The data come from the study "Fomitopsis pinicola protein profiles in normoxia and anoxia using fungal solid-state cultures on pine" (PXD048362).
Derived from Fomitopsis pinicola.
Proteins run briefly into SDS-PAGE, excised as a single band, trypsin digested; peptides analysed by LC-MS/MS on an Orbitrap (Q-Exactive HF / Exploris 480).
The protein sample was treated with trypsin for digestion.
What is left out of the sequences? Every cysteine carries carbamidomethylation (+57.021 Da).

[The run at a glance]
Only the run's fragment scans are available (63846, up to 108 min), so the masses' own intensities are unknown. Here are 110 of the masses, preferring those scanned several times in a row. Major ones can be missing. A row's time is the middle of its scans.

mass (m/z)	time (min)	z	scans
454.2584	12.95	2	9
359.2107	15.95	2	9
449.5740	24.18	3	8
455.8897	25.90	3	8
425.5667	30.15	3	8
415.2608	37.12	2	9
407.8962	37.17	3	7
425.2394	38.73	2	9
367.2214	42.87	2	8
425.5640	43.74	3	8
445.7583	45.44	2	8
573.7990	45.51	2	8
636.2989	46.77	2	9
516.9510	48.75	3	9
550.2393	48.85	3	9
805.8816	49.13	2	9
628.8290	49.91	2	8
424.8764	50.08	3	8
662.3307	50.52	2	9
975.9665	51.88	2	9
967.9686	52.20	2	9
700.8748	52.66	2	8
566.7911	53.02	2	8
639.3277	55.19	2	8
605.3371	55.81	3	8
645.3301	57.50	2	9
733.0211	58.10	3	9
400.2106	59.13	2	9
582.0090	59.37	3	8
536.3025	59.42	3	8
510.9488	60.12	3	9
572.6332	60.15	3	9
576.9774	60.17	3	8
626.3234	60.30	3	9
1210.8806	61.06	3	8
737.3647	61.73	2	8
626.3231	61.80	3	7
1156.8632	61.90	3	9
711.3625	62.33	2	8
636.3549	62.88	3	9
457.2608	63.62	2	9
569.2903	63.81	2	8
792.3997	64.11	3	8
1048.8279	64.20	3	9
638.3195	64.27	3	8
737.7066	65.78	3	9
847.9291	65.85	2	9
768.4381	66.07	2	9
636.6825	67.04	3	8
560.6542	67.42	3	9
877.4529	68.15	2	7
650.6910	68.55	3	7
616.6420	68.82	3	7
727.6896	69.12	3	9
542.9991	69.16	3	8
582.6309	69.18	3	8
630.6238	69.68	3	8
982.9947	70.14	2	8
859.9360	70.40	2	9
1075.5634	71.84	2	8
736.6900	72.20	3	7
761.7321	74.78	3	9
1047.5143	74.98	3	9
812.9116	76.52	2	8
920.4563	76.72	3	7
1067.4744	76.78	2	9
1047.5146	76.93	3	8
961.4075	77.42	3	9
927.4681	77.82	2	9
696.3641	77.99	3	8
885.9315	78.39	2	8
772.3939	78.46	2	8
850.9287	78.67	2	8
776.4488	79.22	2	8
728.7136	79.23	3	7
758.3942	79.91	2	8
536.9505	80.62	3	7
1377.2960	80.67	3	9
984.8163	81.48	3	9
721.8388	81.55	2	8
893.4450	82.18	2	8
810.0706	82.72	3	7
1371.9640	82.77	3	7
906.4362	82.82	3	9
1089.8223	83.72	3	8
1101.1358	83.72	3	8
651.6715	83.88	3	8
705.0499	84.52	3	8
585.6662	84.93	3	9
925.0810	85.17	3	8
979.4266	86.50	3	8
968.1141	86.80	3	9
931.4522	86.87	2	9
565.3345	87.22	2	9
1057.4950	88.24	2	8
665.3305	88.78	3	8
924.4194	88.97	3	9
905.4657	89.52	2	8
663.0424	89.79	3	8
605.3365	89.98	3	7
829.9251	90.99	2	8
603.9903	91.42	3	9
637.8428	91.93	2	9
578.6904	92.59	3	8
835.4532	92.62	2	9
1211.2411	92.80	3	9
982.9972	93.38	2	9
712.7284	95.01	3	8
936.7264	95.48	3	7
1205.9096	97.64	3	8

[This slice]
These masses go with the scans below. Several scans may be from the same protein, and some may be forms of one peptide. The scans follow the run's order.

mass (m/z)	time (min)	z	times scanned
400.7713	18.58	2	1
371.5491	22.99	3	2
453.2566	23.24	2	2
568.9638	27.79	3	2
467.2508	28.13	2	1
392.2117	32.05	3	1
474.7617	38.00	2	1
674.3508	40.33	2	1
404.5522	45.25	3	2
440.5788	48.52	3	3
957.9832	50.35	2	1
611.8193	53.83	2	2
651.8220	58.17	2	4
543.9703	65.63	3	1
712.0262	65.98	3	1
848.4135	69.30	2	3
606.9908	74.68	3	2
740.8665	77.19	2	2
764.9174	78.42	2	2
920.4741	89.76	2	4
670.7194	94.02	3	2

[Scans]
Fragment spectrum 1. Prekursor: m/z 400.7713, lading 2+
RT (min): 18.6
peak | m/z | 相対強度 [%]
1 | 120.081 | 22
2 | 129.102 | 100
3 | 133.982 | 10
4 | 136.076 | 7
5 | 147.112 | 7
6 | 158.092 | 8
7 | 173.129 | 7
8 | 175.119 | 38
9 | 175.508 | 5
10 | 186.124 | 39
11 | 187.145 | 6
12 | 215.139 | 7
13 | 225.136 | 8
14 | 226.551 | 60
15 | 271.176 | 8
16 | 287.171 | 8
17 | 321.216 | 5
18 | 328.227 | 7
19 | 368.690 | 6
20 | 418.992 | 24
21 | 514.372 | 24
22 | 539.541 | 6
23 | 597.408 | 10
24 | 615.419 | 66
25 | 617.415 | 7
Peak assignments: 175.119 y1 +R, 514.372 y4 +LII, 615.419 y5 +T, 186.124 b2 +GK, 287.171 b3 +T, 158.092 y1-NH3, 271.176 y2-NH3, 597.408 y5-H2O, 187.145 int TL-CO, 215.139 int TL
Best candidate: GKTLIIR
Assignment confidence: very weak, 30%
Other candidates: n/a
Source protein: Pyruvate carboxylase (FOMPIDRAFT_1023509, S8FHS0, Fomitopsis schrenkii), if the peptide is right

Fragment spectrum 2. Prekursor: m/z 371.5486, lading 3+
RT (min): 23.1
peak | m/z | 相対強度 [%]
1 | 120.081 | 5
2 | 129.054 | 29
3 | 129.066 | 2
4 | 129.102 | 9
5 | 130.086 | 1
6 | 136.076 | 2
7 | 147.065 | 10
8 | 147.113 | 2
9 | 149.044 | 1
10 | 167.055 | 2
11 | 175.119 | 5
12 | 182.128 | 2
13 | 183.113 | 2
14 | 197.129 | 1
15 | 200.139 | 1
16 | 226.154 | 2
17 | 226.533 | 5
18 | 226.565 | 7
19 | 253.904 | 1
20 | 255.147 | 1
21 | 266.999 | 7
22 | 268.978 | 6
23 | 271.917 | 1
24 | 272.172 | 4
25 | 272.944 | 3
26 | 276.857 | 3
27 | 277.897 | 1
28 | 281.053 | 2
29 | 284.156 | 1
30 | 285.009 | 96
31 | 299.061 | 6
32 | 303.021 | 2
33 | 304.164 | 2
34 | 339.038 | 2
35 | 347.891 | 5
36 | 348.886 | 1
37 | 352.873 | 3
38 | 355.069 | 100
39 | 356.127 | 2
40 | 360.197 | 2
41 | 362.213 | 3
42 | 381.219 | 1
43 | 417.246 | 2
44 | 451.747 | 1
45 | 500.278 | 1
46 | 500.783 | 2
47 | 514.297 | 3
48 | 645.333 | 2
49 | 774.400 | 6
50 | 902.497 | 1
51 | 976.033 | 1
Peak assignments: 175.119 y1 +R, 304.164 y2 +E, 417.246 y3 +L, 774.400 y6 +EEV, 902.497 y7 +K, 451.747 y7²⁺, 500.278 y8²⁺ +P, 500.783 y8²⁺ isotope
Best candidate: LPKEEVLER
Assignment confidence: strong, 90%
Other candidates: n/a
Source protein: Pyruvate carboxylase (FOMPIDRAFT_1023509, S8FHS0, Fomitopsis schrenkii)

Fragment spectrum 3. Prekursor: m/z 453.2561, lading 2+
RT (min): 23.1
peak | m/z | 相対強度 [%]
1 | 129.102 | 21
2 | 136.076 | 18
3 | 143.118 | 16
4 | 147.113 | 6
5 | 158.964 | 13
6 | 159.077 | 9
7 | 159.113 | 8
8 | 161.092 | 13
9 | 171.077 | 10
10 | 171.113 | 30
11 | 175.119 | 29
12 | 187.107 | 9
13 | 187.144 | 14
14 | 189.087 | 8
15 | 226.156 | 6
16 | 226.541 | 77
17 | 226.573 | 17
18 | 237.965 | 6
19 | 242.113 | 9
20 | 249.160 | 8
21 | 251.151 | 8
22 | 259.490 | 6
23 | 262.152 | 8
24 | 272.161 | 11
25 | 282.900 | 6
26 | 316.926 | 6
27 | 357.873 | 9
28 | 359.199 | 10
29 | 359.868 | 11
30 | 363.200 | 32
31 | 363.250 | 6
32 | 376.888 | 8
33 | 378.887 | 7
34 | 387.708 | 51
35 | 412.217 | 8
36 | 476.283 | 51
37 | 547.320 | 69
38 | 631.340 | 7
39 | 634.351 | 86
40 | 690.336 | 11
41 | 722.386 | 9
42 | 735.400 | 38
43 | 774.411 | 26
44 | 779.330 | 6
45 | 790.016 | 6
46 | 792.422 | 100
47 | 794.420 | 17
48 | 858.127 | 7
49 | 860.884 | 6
Peak assignments: 175.119 y1 +R, 262.152 y2 +S, 363.200 y3 +T, 476.283 y4 +L, 547.320 y5 +A, 634.351 y6 +S, 735.400 y7 +T, 792.422 y8 +G, 171.113 b2 +LG, 272.161 b3 +T, 774.411 y8-H2O, 387.708 y8-H2O²⁺, 412.217 b5-H2O, 143.118 a2, 159.077 int GT, 161.092 int TS-CO, 171.077 int TS-H2O, 189.087 int TS
Best candidate: LGTSALTSR
Assignment confidence: very strong, 99%
Other candidates: n/a
Source protein: Serine hydroxymethyltransferase (FOMPIDRAFT_1166487, S8FG54, Fomitopsis schrenkii)

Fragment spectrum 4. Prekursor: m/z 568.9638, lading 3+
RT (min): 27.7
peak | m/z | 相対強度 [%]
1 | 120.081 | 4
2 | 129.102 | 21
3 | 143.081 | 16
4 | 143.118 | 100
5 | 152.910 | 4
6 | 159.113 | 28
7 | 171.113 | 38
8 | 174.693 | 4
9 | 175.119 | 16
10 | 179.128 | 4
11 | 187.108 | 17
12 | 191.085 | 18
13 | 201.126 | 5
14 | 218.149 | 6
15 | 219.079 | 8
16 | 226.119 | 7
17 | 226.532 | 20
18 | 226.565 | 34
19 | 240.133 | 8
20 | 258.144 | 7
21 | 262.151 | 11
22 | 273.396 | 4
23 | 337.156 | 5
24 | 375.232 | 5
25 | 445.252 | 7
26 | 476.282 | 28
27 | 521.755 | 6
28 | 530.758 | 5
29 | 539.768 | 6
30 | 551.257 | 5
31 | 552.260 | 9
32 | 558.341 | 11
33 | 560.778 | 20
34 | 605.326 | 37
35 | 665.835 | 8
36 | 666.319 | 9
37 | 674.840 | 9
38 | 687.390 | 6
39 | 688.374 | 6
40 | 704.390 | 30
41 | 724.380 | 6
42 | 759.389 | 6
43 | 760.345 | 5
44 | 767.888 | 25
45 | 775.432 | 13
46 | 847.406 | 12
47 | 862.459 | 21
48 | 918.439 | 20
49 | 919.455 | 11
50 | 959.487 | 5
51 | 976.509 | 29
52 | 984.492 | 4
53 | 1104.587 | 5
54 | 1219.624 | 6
Peak assignments: 175.119 y1 +R, 262.151 y2 +S, 375.232 y3 +I, 476.282 y4 +T, 605.326 y5 +E, 704.390 y6 +V, 775.432 y7 +A, 862.459 y8 +S, 976.509 y9 +N, 1104.587 y10 +K, 1219.624 y11 +D, 674.840 y12²⁺ +E, 724.380 y13²⁺ +V, 767.888 y14²⁺ +S, 171.113 b2 +AV, 258.144 b3 +S, 665.835 b13²⁺, 959.487 y9-NH3, 666.319 y12-NH3²⁺, 759.389 y14-NH3²⁺, 240.133 b3-H2O, 143.118 a2, 159.113 int VS-CO, 187.108 int VS
Best candidate: AVSVEDKNSAVETISR
Assignment confidence: very strong, 99%
Other candidates: n/a
Source protein: Pyruvate carboxylase (FOMPIDRAFT_1023509, S8FHS0, Fomitopsis schrenkii)

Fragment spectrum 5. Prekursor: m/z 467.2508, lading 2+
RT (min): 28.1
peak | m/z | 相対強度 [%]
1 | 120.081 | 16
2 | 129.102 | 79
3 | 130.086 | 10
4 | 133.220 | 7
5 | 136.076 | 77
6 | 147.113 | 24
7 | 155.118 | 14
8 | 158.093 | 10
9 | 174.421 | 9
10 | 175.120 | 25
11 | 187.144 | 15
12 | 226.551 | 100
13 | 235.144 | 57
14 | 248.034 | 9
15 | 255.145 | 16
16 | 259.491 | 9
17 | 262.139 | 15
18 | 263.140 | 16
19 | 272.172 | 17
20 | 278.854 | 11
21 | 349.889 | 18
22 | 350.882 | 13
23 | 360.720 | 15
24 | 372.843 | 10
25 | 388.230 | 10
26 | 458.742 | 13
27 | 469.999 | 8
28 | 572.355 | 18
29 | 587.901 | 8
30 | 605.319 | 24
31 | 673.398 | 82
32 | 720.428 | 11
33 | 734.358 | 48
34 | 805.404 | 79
Peak assignments: 175.120 y1 +R, 272.172 y2 +P, 605.319 y4 +FW, 734.358 y5 +E, 805.404 y6 +A, 158.093 y1-NH3, 255.145 y2-NH3, 458.742 p-NH3²⁺, 120.081 Imm-F
Best candidate: KAEFWPR
Assignment confidence: very strong, 99%
Other candidates: n/a
Source protein: CS domain-containing protein (FOMPIDRAFT_1024083, S8E352, Fomitopsis schrenkii)

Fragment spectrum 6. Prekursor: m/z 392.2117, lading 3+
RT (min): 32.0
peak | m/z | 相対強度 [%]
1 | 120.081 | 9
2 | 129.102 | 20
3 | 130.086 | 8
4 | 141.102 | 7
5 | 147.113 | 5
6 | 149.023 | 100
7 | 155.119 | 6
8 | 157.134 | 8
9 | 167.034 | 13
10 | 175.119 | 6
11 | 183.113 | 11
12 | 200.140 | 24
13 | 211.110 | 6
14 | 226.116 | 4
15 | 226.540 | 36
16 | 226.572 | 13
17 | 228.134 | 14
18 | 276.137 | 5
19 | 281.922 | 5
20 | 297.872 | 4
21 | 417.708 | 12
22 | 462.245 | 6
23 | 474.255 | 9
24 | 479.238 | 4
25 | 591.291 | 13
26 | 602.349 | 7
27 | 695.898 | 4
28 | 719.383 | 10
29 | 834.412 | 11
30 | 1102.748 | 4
Peak assignments: 175.119 y1 +R, 462.245 y3 +TW, 591.291 y4 +E, 719.383 y5 +K, 834.412 y6 +D, 417.708 y6²⁺, 474.255 y7²⁺ +I, 228.134 b2 +NI, 211.110 b2-NH3, 200.140 a2
Best candidate: NIIDKETWR
Assignment confidence: very strong, 99%
Other candidates: n/a
Source protein: Serine hydroxymethyltransferase (FOMPIDRAFT_1166487, S8FG54, Fomitopsis schrenkii)

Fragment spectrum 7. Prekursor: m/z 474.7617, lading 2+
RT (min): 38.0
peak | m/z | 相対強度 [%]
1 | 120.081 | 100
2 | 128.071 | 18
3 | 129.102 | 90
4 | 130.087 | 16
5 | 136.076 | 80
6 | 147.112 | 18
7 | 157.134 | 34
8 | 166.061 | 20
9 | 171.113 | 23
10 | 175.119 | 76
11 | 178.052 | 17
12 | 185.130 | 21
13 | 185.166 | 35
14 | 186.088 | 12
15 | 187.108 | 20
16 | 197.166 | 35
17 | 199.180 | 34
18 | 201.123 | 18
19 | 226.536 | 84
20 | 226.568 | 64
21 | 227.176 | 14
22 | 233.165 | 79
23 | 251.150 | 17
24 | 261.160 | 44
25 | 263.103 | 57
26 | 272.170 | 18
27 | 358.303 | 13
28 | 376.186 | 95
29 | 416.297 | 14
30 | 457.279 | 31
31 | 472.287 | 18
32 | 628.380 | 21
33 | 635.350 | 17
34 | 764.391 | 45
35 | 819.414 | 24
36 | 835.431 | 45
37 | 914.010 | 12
Peak assignments: 175.119 y1 +R, 272.170 y2 +P, 472.287 y4 +SL, 635.350 y5 +Y, 764.391 y6 +E, 835.431 y7 +A, 185.130 b2 +IA, 157.134 a2, 136.076 Imm-Y
Best candidate: IAEYSLPR
Assignment confidence: strong, 95%
Other candidates: n/a
Source protein: Pre-mRNA processing factor 4 (PRP4)-like domain-containing protein (FOMPIDRAFT_1162809, S8FR69, Fomitopsis schrenkii)

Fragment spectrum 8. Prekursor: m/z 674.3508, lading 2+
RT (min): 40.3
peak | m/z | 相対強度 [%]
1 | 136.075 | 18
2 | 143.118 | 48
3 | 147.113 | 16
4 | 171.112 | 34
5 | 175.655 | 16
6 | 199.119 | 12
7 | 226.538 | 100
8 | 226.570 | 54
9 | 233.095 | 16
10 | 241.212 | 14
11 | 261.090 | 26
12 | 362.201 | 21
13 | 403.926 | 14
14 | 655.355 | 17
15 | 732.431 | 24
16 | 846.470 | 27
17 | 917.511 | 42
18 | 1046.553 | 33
Peak assignments: 147.113 y1 +K, 362.201 y3 +TN, 732.431 y7, 846.470 y8 +N, 917.511 y9 +A, 1046.553 y10 +E, 171.112 b2 +AV, 143.118 a2, 233.095 int ME-CO, 261.090 int ME
Best candidate: AVMEANGSILTNK
Assignment confidence: very strong, 99%
Other candidates: n/a
Source protein: Serine hydroxymethyltransferase (FOMPIDRAFT_1166487, S8FG54, Fomitopsis schrenkii)

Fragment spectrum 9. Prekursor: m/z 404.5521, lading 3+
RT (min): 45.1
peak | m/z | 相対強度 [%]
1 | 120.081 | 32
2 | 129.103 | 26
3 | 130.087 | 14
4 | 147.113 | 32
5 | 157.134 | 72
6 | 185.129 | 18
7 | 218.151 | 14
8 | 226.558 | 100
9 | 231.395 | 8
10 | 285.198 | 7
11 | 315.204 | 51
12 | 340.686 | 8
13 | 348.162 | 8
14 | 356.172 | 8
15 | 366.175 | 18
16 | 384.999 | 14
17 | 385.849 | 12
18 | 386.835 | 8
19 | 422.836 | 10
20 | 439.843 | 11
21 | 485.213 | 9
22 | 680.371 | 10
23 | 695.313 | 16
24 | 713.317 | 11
Peak assignments: 147.113 y1 +K, 218.151 y2 +A, 315.204 y3 +P, 680.371 y6 +HLD, 340.686 y6²⁺, 185.129 b2 +AL, 129.103 y1-H2O, 130.087 y1-NH3, 157.134 a2, 356.172 int AFH, 366.175 int HLD, 485.213 int EAFH, 120.081 Imm-F
Best candidate: ALEAFHLDPAK
Assignment confidence: very strong, 99%
Other candidates: n/a
Source protein: Serine hydroxymethyltransferase (FOMPIDRAFT_1166487, S8FG54, Fomitopsis schrenkii)

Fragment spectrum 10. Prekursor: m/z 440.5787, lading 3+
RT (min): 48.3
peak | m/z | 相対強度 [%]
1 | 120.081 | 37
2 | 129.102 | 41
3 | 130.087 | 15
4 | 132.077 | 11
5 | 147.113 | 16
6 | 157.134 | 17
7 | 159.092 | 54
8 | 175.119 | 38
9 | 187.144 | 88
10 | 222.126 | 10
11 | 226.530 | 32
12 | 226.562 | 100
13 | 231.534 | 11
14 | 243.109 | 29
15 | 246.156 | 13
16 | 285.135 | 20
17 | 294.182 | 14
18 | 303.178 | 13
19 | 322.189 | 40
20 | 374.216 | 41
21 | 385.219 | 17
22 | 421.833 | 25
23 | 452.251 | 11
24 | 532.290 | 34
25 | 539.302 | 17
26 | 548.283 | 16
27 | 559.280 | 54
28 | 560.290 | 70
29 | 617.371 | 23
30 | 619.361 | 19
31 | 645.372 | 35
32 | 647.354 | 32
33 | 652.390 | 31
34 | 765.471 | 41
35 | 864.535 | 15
Peak assignments: 175.119 y1 +R, 303.178 y2 +Q, 374.216 y3 +A, 560.290 y4 +W, 322.189 b3 +AIH, 548.283 b5 +PE, 647.354 b6 +V, 157.134 a2, 619.361 a6, 159.092 Imm-W
Best candidate: AIHPEVLWAQR
Assignment confidence: very strong, 99%
Other candidates: n/a
Source protein: CS domain-containing protein (FOMPIDRAFT_1024083, S8E352, Fomitopsis schrenkii)

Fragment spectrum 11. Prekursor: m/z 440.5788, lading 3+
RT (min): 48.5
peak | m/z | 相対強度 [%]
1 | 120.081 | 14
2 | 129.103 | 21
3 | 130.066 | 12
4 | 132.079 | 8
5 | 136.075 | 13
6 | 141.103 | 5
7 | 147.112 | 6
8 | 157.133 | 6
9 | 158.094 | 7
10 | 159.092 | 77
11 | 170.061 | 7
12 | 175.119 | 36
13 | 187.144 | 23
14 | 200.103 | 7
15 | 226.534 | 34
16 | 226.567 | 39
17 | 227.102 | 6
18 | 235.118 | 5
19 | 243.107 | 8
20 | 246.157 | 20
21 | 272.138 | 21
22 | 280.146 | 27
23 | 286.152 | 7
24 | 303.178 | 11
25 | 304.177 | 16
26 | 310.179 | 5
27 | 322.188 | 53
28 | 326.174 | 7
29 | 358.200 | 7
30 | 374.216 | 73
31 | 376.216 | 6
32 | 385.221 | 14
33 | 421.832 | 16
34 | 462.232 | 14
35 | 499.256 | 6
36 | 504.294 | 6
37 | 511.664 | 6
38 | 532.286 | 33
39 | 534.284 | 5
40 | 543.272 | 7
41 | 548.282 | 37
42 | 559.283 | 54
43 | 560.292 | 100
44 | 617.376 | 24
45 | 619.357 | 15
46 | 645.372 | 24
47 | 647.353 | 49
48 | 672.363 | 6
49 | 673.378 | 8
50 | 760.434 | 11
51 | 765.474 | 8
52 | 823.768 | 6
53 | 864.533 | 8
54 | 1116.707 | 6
Same precursor as scan 10 and at about the same time. Shared peaks include scan 10's b3, b5, b6, y1, y2, y3 and y4.
Peak assignments: 175.119 y1 +R, 303.178 y2 +Q, 374.216 y3 +A, 560.292 y4 +W, 673.378 y5 +L, 322.188 b3 +AIH, 548.282 b5 +PE, 647.353 b6 +V, 760.434 b7 +L, 158.094 y1-NH3, 286.152 y2-NH3, 543.272 y4-NH3, 272.138 y4-NH3²⁺, 304.177 b3-H2O, 157.133 a2, 619.357 a6, 200.103 int AQ, 227.102 int PE, 235.118 int HP, 326.174 int PEV, 159.092 Imm-W
Best candidate: AIHPEVLWAQR
Assignment confidence: very strong, 99%
Other candidates: n/a
Source protein: CS domain-containing protein (FOMPIDRAFT_1024083, S8E352, Fomitopsis schrenkii)

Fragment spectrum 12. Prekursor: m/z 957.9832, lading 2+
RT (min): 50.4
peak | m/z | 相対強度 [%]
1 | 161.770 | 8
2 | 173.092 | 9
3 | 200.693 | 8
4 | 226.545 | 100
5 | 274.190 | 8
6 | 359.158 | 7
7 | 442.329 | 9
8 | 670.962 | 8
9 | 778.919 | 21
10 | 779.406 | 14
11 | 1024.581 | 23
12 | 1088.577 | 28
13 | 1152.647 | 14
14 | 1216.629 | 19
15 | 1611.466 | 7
Peak assignments: 274.190 y2 +VR, 1088.577 y10, 1216.629 y12 +GA, 778.919 y16²⁺, 173.092 b2 +AT, 359.158 b4 +AD, 1024.581 y10-CH4SO, 1152.647 y12-CH4SO
Best candidate: ATADPGSVGAPM[+15.9949]SGVVVEVR
Assignment confidence: strong, 90%
Other candidates: n/a
Source protein: Pyruvate carboxylase (FOMPIDRAFT_1023509, S8FHS0, Fomitopsis schrenkii)

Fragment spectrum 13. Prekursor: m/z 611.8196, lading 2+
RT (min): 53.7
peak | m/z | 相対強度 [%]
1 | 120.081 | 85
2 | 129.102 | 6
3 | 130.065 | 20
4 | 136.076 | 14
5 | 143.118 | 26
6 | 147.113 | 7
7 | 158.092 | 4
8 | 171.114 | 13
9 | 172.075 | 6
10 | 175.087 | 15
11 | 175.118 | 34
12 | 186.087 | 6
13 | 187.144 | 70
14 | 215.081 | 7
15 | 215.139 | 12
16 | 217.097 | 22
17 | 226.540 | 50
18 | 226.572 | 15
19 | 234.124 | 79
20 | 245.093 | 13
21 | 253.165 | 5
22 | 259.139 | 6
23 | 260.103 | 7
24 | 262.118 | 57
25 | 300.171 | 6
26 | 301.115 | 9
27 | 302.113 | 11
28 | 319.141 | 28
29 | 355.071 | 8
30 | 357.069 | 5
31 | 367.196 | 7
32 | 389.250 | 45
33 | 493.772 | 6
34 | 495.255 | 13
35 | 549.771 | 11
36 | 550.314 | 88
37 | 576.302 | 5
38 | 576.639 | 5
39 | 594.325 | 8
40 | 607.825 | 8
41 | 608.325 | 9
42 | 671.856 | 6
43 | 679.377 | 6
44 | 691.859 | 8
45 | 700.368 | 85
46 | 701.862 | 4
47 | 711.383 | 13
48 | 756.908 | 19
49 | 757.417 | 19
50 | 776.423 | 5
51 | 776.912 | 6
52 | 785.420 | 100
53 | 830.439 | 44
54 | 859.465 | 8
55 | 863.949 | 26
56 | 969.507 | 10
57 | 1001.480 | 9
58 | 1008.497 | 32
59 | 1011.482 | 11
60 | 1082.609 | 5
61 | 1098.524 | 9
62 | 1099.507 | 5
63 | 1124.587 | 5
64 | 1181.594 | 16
Peak assignments: 147.113 y1 +K, 367.196 y3 +GY, 495.255 y5 +GA, 594.325 y6 +V, 1008.497 y10, 215.139 b2 +TL, 129.102 y1-H2O, 187.144 a2, 186.087 int GAG, 136.076 Imm-Y
Best candidate: TLGDELVGAGYK
Assignment confidence: very strong, 99%
Other candidates: n/a
Source protein: Serine hydroxymethyltransferase (FOMPIDRAFT_1166487, S8FG54, Fomitopsis schrenkii)

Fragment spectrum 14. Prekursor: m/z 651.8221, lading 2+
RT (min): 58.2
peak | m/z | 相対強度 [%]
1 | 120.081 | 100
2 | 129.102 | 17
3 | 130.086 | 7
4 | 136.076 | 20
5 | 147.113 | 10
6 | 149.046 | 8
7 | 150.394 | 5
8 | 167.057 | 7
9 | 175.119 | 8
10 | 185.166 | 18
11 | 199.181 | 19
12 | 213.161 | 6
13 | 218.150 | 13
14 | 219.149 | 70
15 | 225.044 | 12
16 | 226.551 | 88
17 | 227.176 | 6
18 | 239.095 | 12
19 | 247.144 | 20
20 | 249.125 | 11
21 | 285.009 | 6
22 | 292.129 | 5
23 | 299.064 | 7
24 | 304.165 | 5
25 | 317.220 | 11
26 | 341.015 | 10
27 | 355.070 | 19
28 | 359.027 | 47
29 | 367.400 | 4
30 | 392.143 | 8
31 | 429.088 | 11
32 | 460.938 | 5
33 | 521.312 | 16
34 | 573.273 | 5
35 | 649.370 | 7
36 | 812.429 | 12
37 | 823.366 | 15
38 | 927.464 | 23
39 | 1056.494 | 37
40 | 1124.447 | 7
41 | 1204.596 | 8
Peak assignments: 147.113 y1 +K, 218.150 y2 +A, 317.220 y3 +V, 521.312 y5 +GF, 649.370 y6 +Q, 812.429 y7 +Y, 927.464 y8 +D, 1056.494 y9 +E, 247.144 b2 +VF, 129.102 y1-H2O, 130.086 y1-NH3, 219.149 a2, 292.129 int YQ, 304.165 int GFV, 392.143 int FED, 120.081 Imm-F, 136.076 Imm-Y
Best candidate: VFEDYQGFVAK
Assignment confidence: very strong, 99%
Other candidates: n/a
Source protein: Pyruvate carboxylase (FOMPIDRAFT_1023509, S8FHS0, Fomitopsis schrenkii)

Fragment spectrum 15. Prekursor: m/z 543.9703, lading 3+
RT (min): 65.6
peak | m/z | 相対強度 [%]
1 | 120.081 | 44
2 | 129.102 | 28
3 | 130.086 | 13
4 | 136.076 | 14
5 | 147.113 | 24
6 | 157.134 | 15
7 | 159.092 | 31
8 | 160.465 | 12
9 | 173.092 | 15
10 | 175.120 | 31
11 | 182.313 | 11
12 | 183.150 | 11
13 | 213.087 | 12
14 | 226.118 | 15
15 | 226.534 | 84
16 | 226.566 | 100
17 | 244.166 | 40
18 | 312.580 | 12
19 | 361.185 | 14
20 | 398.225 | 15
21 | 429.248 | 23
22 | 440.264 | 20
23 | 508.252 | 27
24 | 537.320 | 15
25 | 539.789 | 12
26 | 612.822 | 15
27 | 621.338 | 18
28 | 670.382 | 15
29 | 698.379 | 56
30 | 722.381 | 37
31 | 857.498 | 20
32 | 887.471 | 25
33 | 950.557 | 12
Peak assignments: 175.120 y1 +R, 361.185 y3 +GE, 508.252 y4 +F, 621.338 y5 +L, 722.381 y6 +T, 698.379 b6, 398.225 b7²⁺ +P, 120.081 Imm-F
Best candidate: LREIGEPITLFGER
Assignment confidence: very strong, 99%
Other candidates: n/a
Source protein: Pre-mRNA processing factor 4 (PRP4)-like domain-containing protein (FOMPIDRAFT_1162809, S8FR69, Fomitopsis schrenkii)

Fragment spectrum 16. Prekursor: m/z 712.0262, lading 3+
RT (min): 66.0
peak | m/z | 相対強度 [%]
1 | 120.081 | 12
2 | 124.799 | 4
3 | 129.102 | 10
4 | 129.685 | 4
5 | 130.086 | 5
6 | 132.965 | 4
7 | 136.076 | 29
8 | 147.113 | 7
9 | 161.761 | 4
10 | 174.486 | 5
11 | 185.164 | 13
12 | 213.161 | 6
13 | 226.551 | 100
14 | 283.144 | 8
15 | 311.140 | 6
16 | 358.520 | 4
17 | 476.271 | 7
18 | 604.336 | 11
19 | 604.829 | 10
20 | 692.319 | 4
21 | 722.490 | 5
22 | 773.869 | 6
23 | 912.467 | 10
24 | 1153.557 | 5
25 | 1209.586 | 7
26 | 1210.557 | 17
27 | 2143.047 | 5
Peak assignments: 147.113 y1 +K, 476.271 y4 +SIE, 912.467 y16²⁺, 311.140 b2 +YF, 129.102 y1-H2O, 130.086 y1-NH3, 692.319 y12-NH3²⁺, 283.144 a2, 120.081 Imm-F, 136.076 Imm-Y
Best candidate: YFLGRPDIGEEMHISIEK
Assignment confidence: weak, 60%
Other candidates: n/a
Source protein: Pyruvate carboxylase (FOMPIDRAFT_1023509, S8FHS0, Fomitopsis schrenkii), if the peptide is right

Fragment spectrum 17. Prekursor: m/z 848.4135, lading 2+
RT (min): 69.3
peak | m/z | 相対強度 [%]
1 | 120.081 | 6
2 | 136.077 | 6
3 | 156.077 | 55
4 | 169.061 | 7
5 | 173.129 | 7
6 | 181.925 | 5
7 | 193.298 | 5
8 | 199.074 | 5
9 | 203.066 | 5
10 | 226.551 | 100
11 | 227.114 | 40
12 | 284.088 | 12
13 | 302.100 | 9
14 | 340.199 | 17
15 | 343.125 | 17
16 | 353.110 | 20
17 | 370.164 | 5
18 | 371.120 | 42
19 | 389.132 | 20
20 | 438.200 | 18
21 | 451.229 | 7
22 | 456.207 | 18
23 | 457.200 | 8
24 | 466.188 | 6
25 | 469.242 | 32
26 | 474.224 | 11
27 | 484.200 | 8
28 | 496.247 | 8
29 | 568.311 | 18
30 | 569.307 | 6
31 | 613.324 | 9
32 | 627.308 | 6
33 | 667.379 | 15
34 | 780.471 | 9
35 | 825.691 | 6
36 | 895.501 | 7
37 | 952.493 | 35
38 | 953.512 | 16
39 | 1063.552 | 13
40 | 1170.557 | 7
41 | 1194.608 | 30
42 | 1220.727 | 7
Peak assignments: 156.077 y1 +H, 227.114 y2 +A, 340.199 y3 +I, 469.242 y4 +E, 568.311 y5 +V, 667.379 y6 +V, 780.471 y7 +L, 895.501 y8 +D, 1194.608 y11 +NQG, 302.100 b3 +EGD, 389.132 b4 +S, 451.229 y4-H2O, 1063.552 y10-NH3, 169.061 b2-H2O, 284.088 b3-H2O, 371.120 b4-H2O, 484.200 b5-H2O, 203.066 int DS
Best candidate: EGDSINQGDLVVEIAH
Assignment confidence: very strong, 99%
Other candidates: n/a
Source protein: Pyruvate carboxylase (FOMPIDRAFT_1023509, S8FHS0, Fomitopsis schrenkii)

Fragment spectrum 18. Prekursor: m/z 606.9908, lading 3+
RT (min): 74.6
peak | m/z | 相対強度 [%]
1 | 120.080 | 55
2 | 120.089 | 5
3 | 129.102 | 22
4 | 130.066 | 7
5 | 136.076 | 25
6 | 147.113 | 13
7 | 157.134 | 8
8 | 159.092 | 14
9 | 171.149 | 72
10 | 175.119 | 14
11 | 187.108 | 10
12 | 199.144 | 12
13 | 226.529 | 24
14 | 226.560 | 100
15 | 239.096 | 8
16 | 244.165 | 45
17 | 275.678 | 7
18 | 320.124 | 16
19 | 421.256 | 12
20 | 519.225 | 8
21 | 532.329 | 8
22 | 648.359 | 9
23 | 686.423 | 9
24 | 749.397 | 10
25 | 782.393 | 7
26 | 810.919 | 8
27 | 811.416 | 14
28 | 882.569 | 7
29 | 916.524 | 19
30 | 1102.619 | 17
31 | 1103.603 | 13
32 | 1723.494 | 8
Peak assignments: 147.113 y1 +K, 244.165 y2 +P, 686.423 y6, 916.524 y8 +MV, 1102.619 y9 +W, 782.393 y13²⁺, 810.919 y14²⁺ +G, 199.144 b2 +VV, 129.102 y1-H2O, 171.149 a2, 187.108 int VS, 320.124 int GDF, 120.080 Imm-F, 159.092 Imm-W, 811.416 y14²⁺ isotope
Best candidate: VVGDFAQWMVSNKLPK
Assignment confidence: strong, 90%
Other candidates: n/a
Source protein: Pyruvate carboxylase (FOMPIDRAFT_1023509, S8FHS0, Fomitopsis schrenkii)

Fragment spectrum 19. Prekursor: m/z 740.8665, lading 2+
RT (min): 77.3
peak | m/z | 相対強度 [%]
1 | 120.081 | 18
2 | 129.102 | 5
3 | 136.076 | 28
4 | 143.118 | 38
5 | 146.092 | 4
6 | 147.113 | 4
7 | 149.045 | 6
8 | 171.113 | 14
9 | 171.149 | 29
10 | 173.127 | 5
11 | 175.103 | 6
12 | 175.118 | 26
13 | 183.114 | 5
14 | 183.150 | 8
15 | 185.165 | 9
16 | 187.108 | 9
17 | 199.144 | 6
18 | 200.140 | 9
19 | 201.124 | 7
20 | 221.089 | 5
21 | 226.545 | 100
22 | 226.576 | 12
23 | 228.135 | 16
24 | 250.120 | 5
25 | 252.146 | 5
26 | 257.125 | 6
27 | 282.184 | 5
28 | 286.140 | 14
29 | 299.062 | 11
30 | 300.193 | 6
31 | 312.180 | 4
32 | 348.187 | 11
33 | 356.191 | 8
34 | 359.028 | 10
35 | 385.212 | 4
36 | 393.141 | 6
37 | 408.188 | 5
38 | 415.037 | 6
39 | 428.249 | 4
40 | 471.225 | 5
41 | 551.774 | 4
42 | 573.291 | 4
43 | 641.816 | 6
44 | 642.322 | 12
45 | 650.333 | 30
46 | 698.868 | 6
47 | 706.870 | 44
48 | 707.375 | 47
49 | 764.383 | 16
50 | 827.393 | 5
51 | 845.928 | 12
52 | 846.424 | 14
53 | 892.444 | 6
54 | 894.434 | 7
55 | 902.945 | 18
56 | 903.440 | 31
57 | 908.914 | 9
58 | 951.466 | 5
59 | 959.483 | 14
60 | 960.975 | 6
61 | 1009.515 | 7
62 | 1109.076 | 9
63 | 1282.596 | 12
Relative to scan 18, the neutral mass is about 338.23 Da lighter. The peaks in common include scan 18's b2 and y1. Moved by the same mass: scan 18's y6 to 348.187 (y3 here), y9 to 764.383 (y6 here).
Peak assignments: 147.113 y1 +K, 348.187 y3 +SN, 764.383 y6 +WMV, 892.444 y7 +Q, 1282.596 y11, 199.144 b2 +VV, 903.440 b8, 129.102 y1-H2O, 171.149 a2, 120.081 Imm-F
Best candidate: VVGDFAQWMVSNK
Assignment confidence: very strong, 99%
Other candidates: n/a
Source protein: Pyruvate carboxylase (FOMPIDRAFT_1023509, S8FHS0, Fomitopsis schrenkii)

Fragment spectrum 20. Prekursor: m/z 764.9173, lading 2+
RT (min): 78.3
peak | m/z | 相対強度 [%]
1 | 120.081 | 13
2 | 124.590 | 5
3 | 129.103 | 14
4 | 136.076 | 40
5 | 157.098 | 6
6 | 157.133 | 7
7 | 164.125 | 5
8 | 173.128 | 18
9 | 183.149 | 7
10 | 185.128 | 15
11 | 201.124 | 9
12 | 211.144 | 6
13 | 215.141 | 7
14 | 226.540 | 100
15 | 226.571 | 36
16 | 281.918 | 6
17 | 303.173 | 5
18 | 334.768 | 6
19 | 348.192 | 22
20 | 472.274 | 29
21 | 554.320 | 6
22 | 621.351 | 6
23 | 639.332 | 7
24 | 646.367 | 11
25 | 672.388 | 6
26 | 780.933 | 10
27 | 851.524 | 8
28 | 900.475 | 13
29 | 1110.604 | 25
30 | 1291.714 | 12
Peak assignments: 472.274 y4, 900.475 y8, 1110.604 y10 +PL, 185.128 b2 +AL, 348.192 b3 +Y, 129.103 y1-H2O, 157.133 a2, 639.332 int PLAEID, 136.076 Imm-Y
Best candidate: ALYAPLAEIDPEVK
Assignment confidence: strong, 90%
Other candidates: n/a
Source protein: Serine hydroxymethyltransferase (FOMPIDRAFT_1166487, S8FG54, Fomitopsis schrenkii)

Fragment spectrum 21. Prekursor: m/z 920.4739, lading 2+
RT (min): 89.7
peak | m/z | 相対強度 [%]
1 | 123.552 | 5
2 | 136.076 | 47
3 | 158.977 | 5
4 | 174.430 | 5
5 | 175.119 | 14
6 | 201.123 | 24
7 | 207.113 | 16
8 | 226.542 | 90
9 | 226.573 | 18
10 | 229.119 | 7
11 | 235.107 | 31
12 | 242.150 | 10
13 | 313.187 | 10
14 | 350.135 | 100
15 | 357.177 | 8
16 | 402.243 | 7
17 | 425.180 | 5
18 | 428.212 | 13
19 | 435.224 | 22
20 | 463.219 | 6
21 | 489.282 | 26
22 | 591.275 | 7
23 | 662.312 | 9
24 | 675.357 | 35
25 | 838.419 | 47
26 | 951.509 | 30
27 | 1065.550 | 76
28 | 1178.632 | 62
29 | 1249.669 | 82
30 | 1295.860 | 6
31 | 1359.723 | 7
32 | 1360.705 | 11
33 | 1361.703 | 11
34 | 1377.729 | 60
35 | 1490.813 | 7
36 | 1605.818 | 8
Peak assignments: 175.119 y1 +R, 402.243 y3 +QV, 489.282 y4 +S, 675.357 y5 +W, 838.419 y6 +Y, 951.509 y7 +L, 1065.550 y8 +N, 1178.632 y9 +L, 1249.669 y10 +A, 1377.729 y11 +Q, 1490.813 y12 +I, 235.107 b2 +YA, 350.135 b3 +D, 463.219 b4 +I, 591.275 b5 +Q, 662.312 b6 +A, 1359.723 y11-H2O, 1360.705 y11-NH3, 207.113 a2, 435.224 a4, 201.123 int DI-CO, 229.119 int DI, 242.150 int IQ, 313.187 int IQA, 357.177 int DIQ, 428.212 int ADIQ, 136.076 Imm-Y, 1361.703 y11-NH3 isotope
Best candidate: YADIQALNLYWSQVR
Assignment confidence: very strong, 99%
Other candidates: n/a
Source protein: Pyruvate carboxylase (FOMPIDRAFT_1023509, S8FHS0, Fomitopsis schrenkii)

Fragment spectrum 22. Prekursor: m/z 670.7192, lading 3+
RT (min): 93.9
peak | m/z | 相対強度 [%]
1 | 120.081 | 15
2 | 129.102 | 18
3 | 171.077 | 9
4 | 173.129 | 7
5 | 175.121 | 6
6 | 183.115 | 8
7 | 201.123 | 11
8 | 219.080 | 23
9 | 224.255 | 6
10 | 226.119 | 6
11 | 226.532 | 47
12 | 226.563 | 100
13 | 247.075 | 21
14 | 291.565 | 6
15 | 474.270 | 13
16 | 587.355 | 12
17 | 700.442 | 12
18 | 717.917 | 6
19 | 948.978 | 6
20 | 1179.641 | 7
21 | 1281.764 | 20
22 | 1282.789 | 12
Peak assignments: 175.121 y1 +R, 474.270 y4 +GEI, 587.355 y5 +I, 700.442 y6 +L, 1281.764 y12, 247.075 b2 +DM, 1179.641 b12-H2O, 219.080 a2
Best candidate: DMAGLLKPQAATLLIGEIR
Assignment confidence: strong, 90%
Other candidates: n/a
Source protein: Pyruvate carboxylase (FOMPIDRAFT_1023509, S8FHS0, Fomitopsis schrenkii)

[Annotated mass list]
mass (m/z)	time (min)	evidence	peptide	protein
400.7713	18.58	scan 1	GKTLIIR (only a guess)	Pyruvate carboxylase (S8FHS0), if the peptide is right
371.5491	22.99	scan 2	LPKEEVLER	Pyruvate carboxylase (S8FHS0)
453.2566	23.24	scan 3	LGTSALTSR	Serine hydroxymethyltransferase (S8FG54)
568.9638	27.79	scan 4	AVSVEDKNSAVETISR	Pyruvate carboxylase (S8FHS0)
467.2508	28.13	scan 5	KAEFWPR	CS domain-containing protein (S8E352)
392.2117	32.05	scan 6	NIIDKETWR	Serine hydroxymethyltransferase (S8FG54)
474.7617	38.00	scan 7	IAEYSLPR	Pre-mRNA processing factor 4 (PRP4)-like domain-containing protein (S8FR69)
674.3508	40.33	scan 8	AVMEANGSILTNK	Serine hydroxymethyltransferase (S8FG54)
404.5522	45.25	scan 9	ALEAFHLDPAK	Serine hydroxymethyltransferase (S8FG54)
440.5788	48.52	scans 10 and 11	AIHPEVLWAQR	CS domain-containing protein (S8E352)
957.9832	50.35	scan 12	ATADPGSVGAPM[+15.9949]SGVVVEVR	Pyruvate carboxylase (S8FHS0)
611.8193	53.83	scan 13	TLGDELVGAGYK	Serine hydroxymethyltransferase (S8FG54)
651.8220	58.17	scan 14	VFEDYQGFVAK	Pyruvate carboxylase (S8FHS0)
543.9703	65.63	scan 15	LREIGEPITLFGER	Pre-mRNA processing factor 4 (PRP4)-like domain-containing protein (S8FR69)
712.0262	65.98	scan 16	YFLGRPDIGEEMHISIEK (uncertain)	Pyruvate carboxylase (S8FHS0), if the peptide is right
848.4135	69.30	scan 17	EGDSINQGDLVVEIAH	Pyruvate carboxylase (S8FHS0)
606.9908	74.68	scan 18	VVGDFAQWMVSNKLPK	Pyruvate carboxylase (S8FHS0)
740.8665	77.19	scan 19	VVGDFAQWMVSNK	Pyruvate carboxylase (S8FHS0)
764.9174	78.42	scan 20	ALYAPLAEIDPEVK	Serine hydroxymethyltransferase (S8FG54)
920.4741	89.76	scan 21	YADIQALNLYWSQVR	Pyruvate carboxylase (S8FHS0)
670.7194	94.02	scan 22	DMAGLLKPQAATLLIGEIR	Pyruvate carboxylase (S8FHS0)

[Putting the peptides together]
- Scans 2, 4, 12, 14, 17, 18, 19, 21 and 22: 9 peptides of Pyruvate carboxylase (FOMPIDRAFT_1023509, S8FHS0, Fomitopsis schrenkii). These scans cover residues 765-783, 851-865, 934-955, 1037-1047, 1108-1123, 1126-1145 and 1185-1200 of its 1200 residues. Scans 1 and 16 may belong here too.
- Scans 3, 6, 8, 9, 13 and 20: 6 peptides of Serine hydroxymethyltransferase (FOMPIDRAFT_1166487, S8FG54, Fomitopsis schrenkii). These scans cover residues 10-32, 49-61, 89-99, 317-328 and 383-391 of its 478 residues.
- Scans 5, 10 and 11: 2 peptides of CS domain-containing protein (FOMPIDRAFT_1024083, S8E352, Fomitopsis schrenkii). These scans cover residues 2-12 and 98-104 of its 234 residues.
- Scans 7 and 15: 2 peptides of Pre-mRNA processing factor 4 (PRP4)-like domain-containing protein (FOMPIDRAFT_1162809, S8FR69, Fomitopsis schrenkii). These scans cover residues 54-67 and 124-131 of its 505 residues.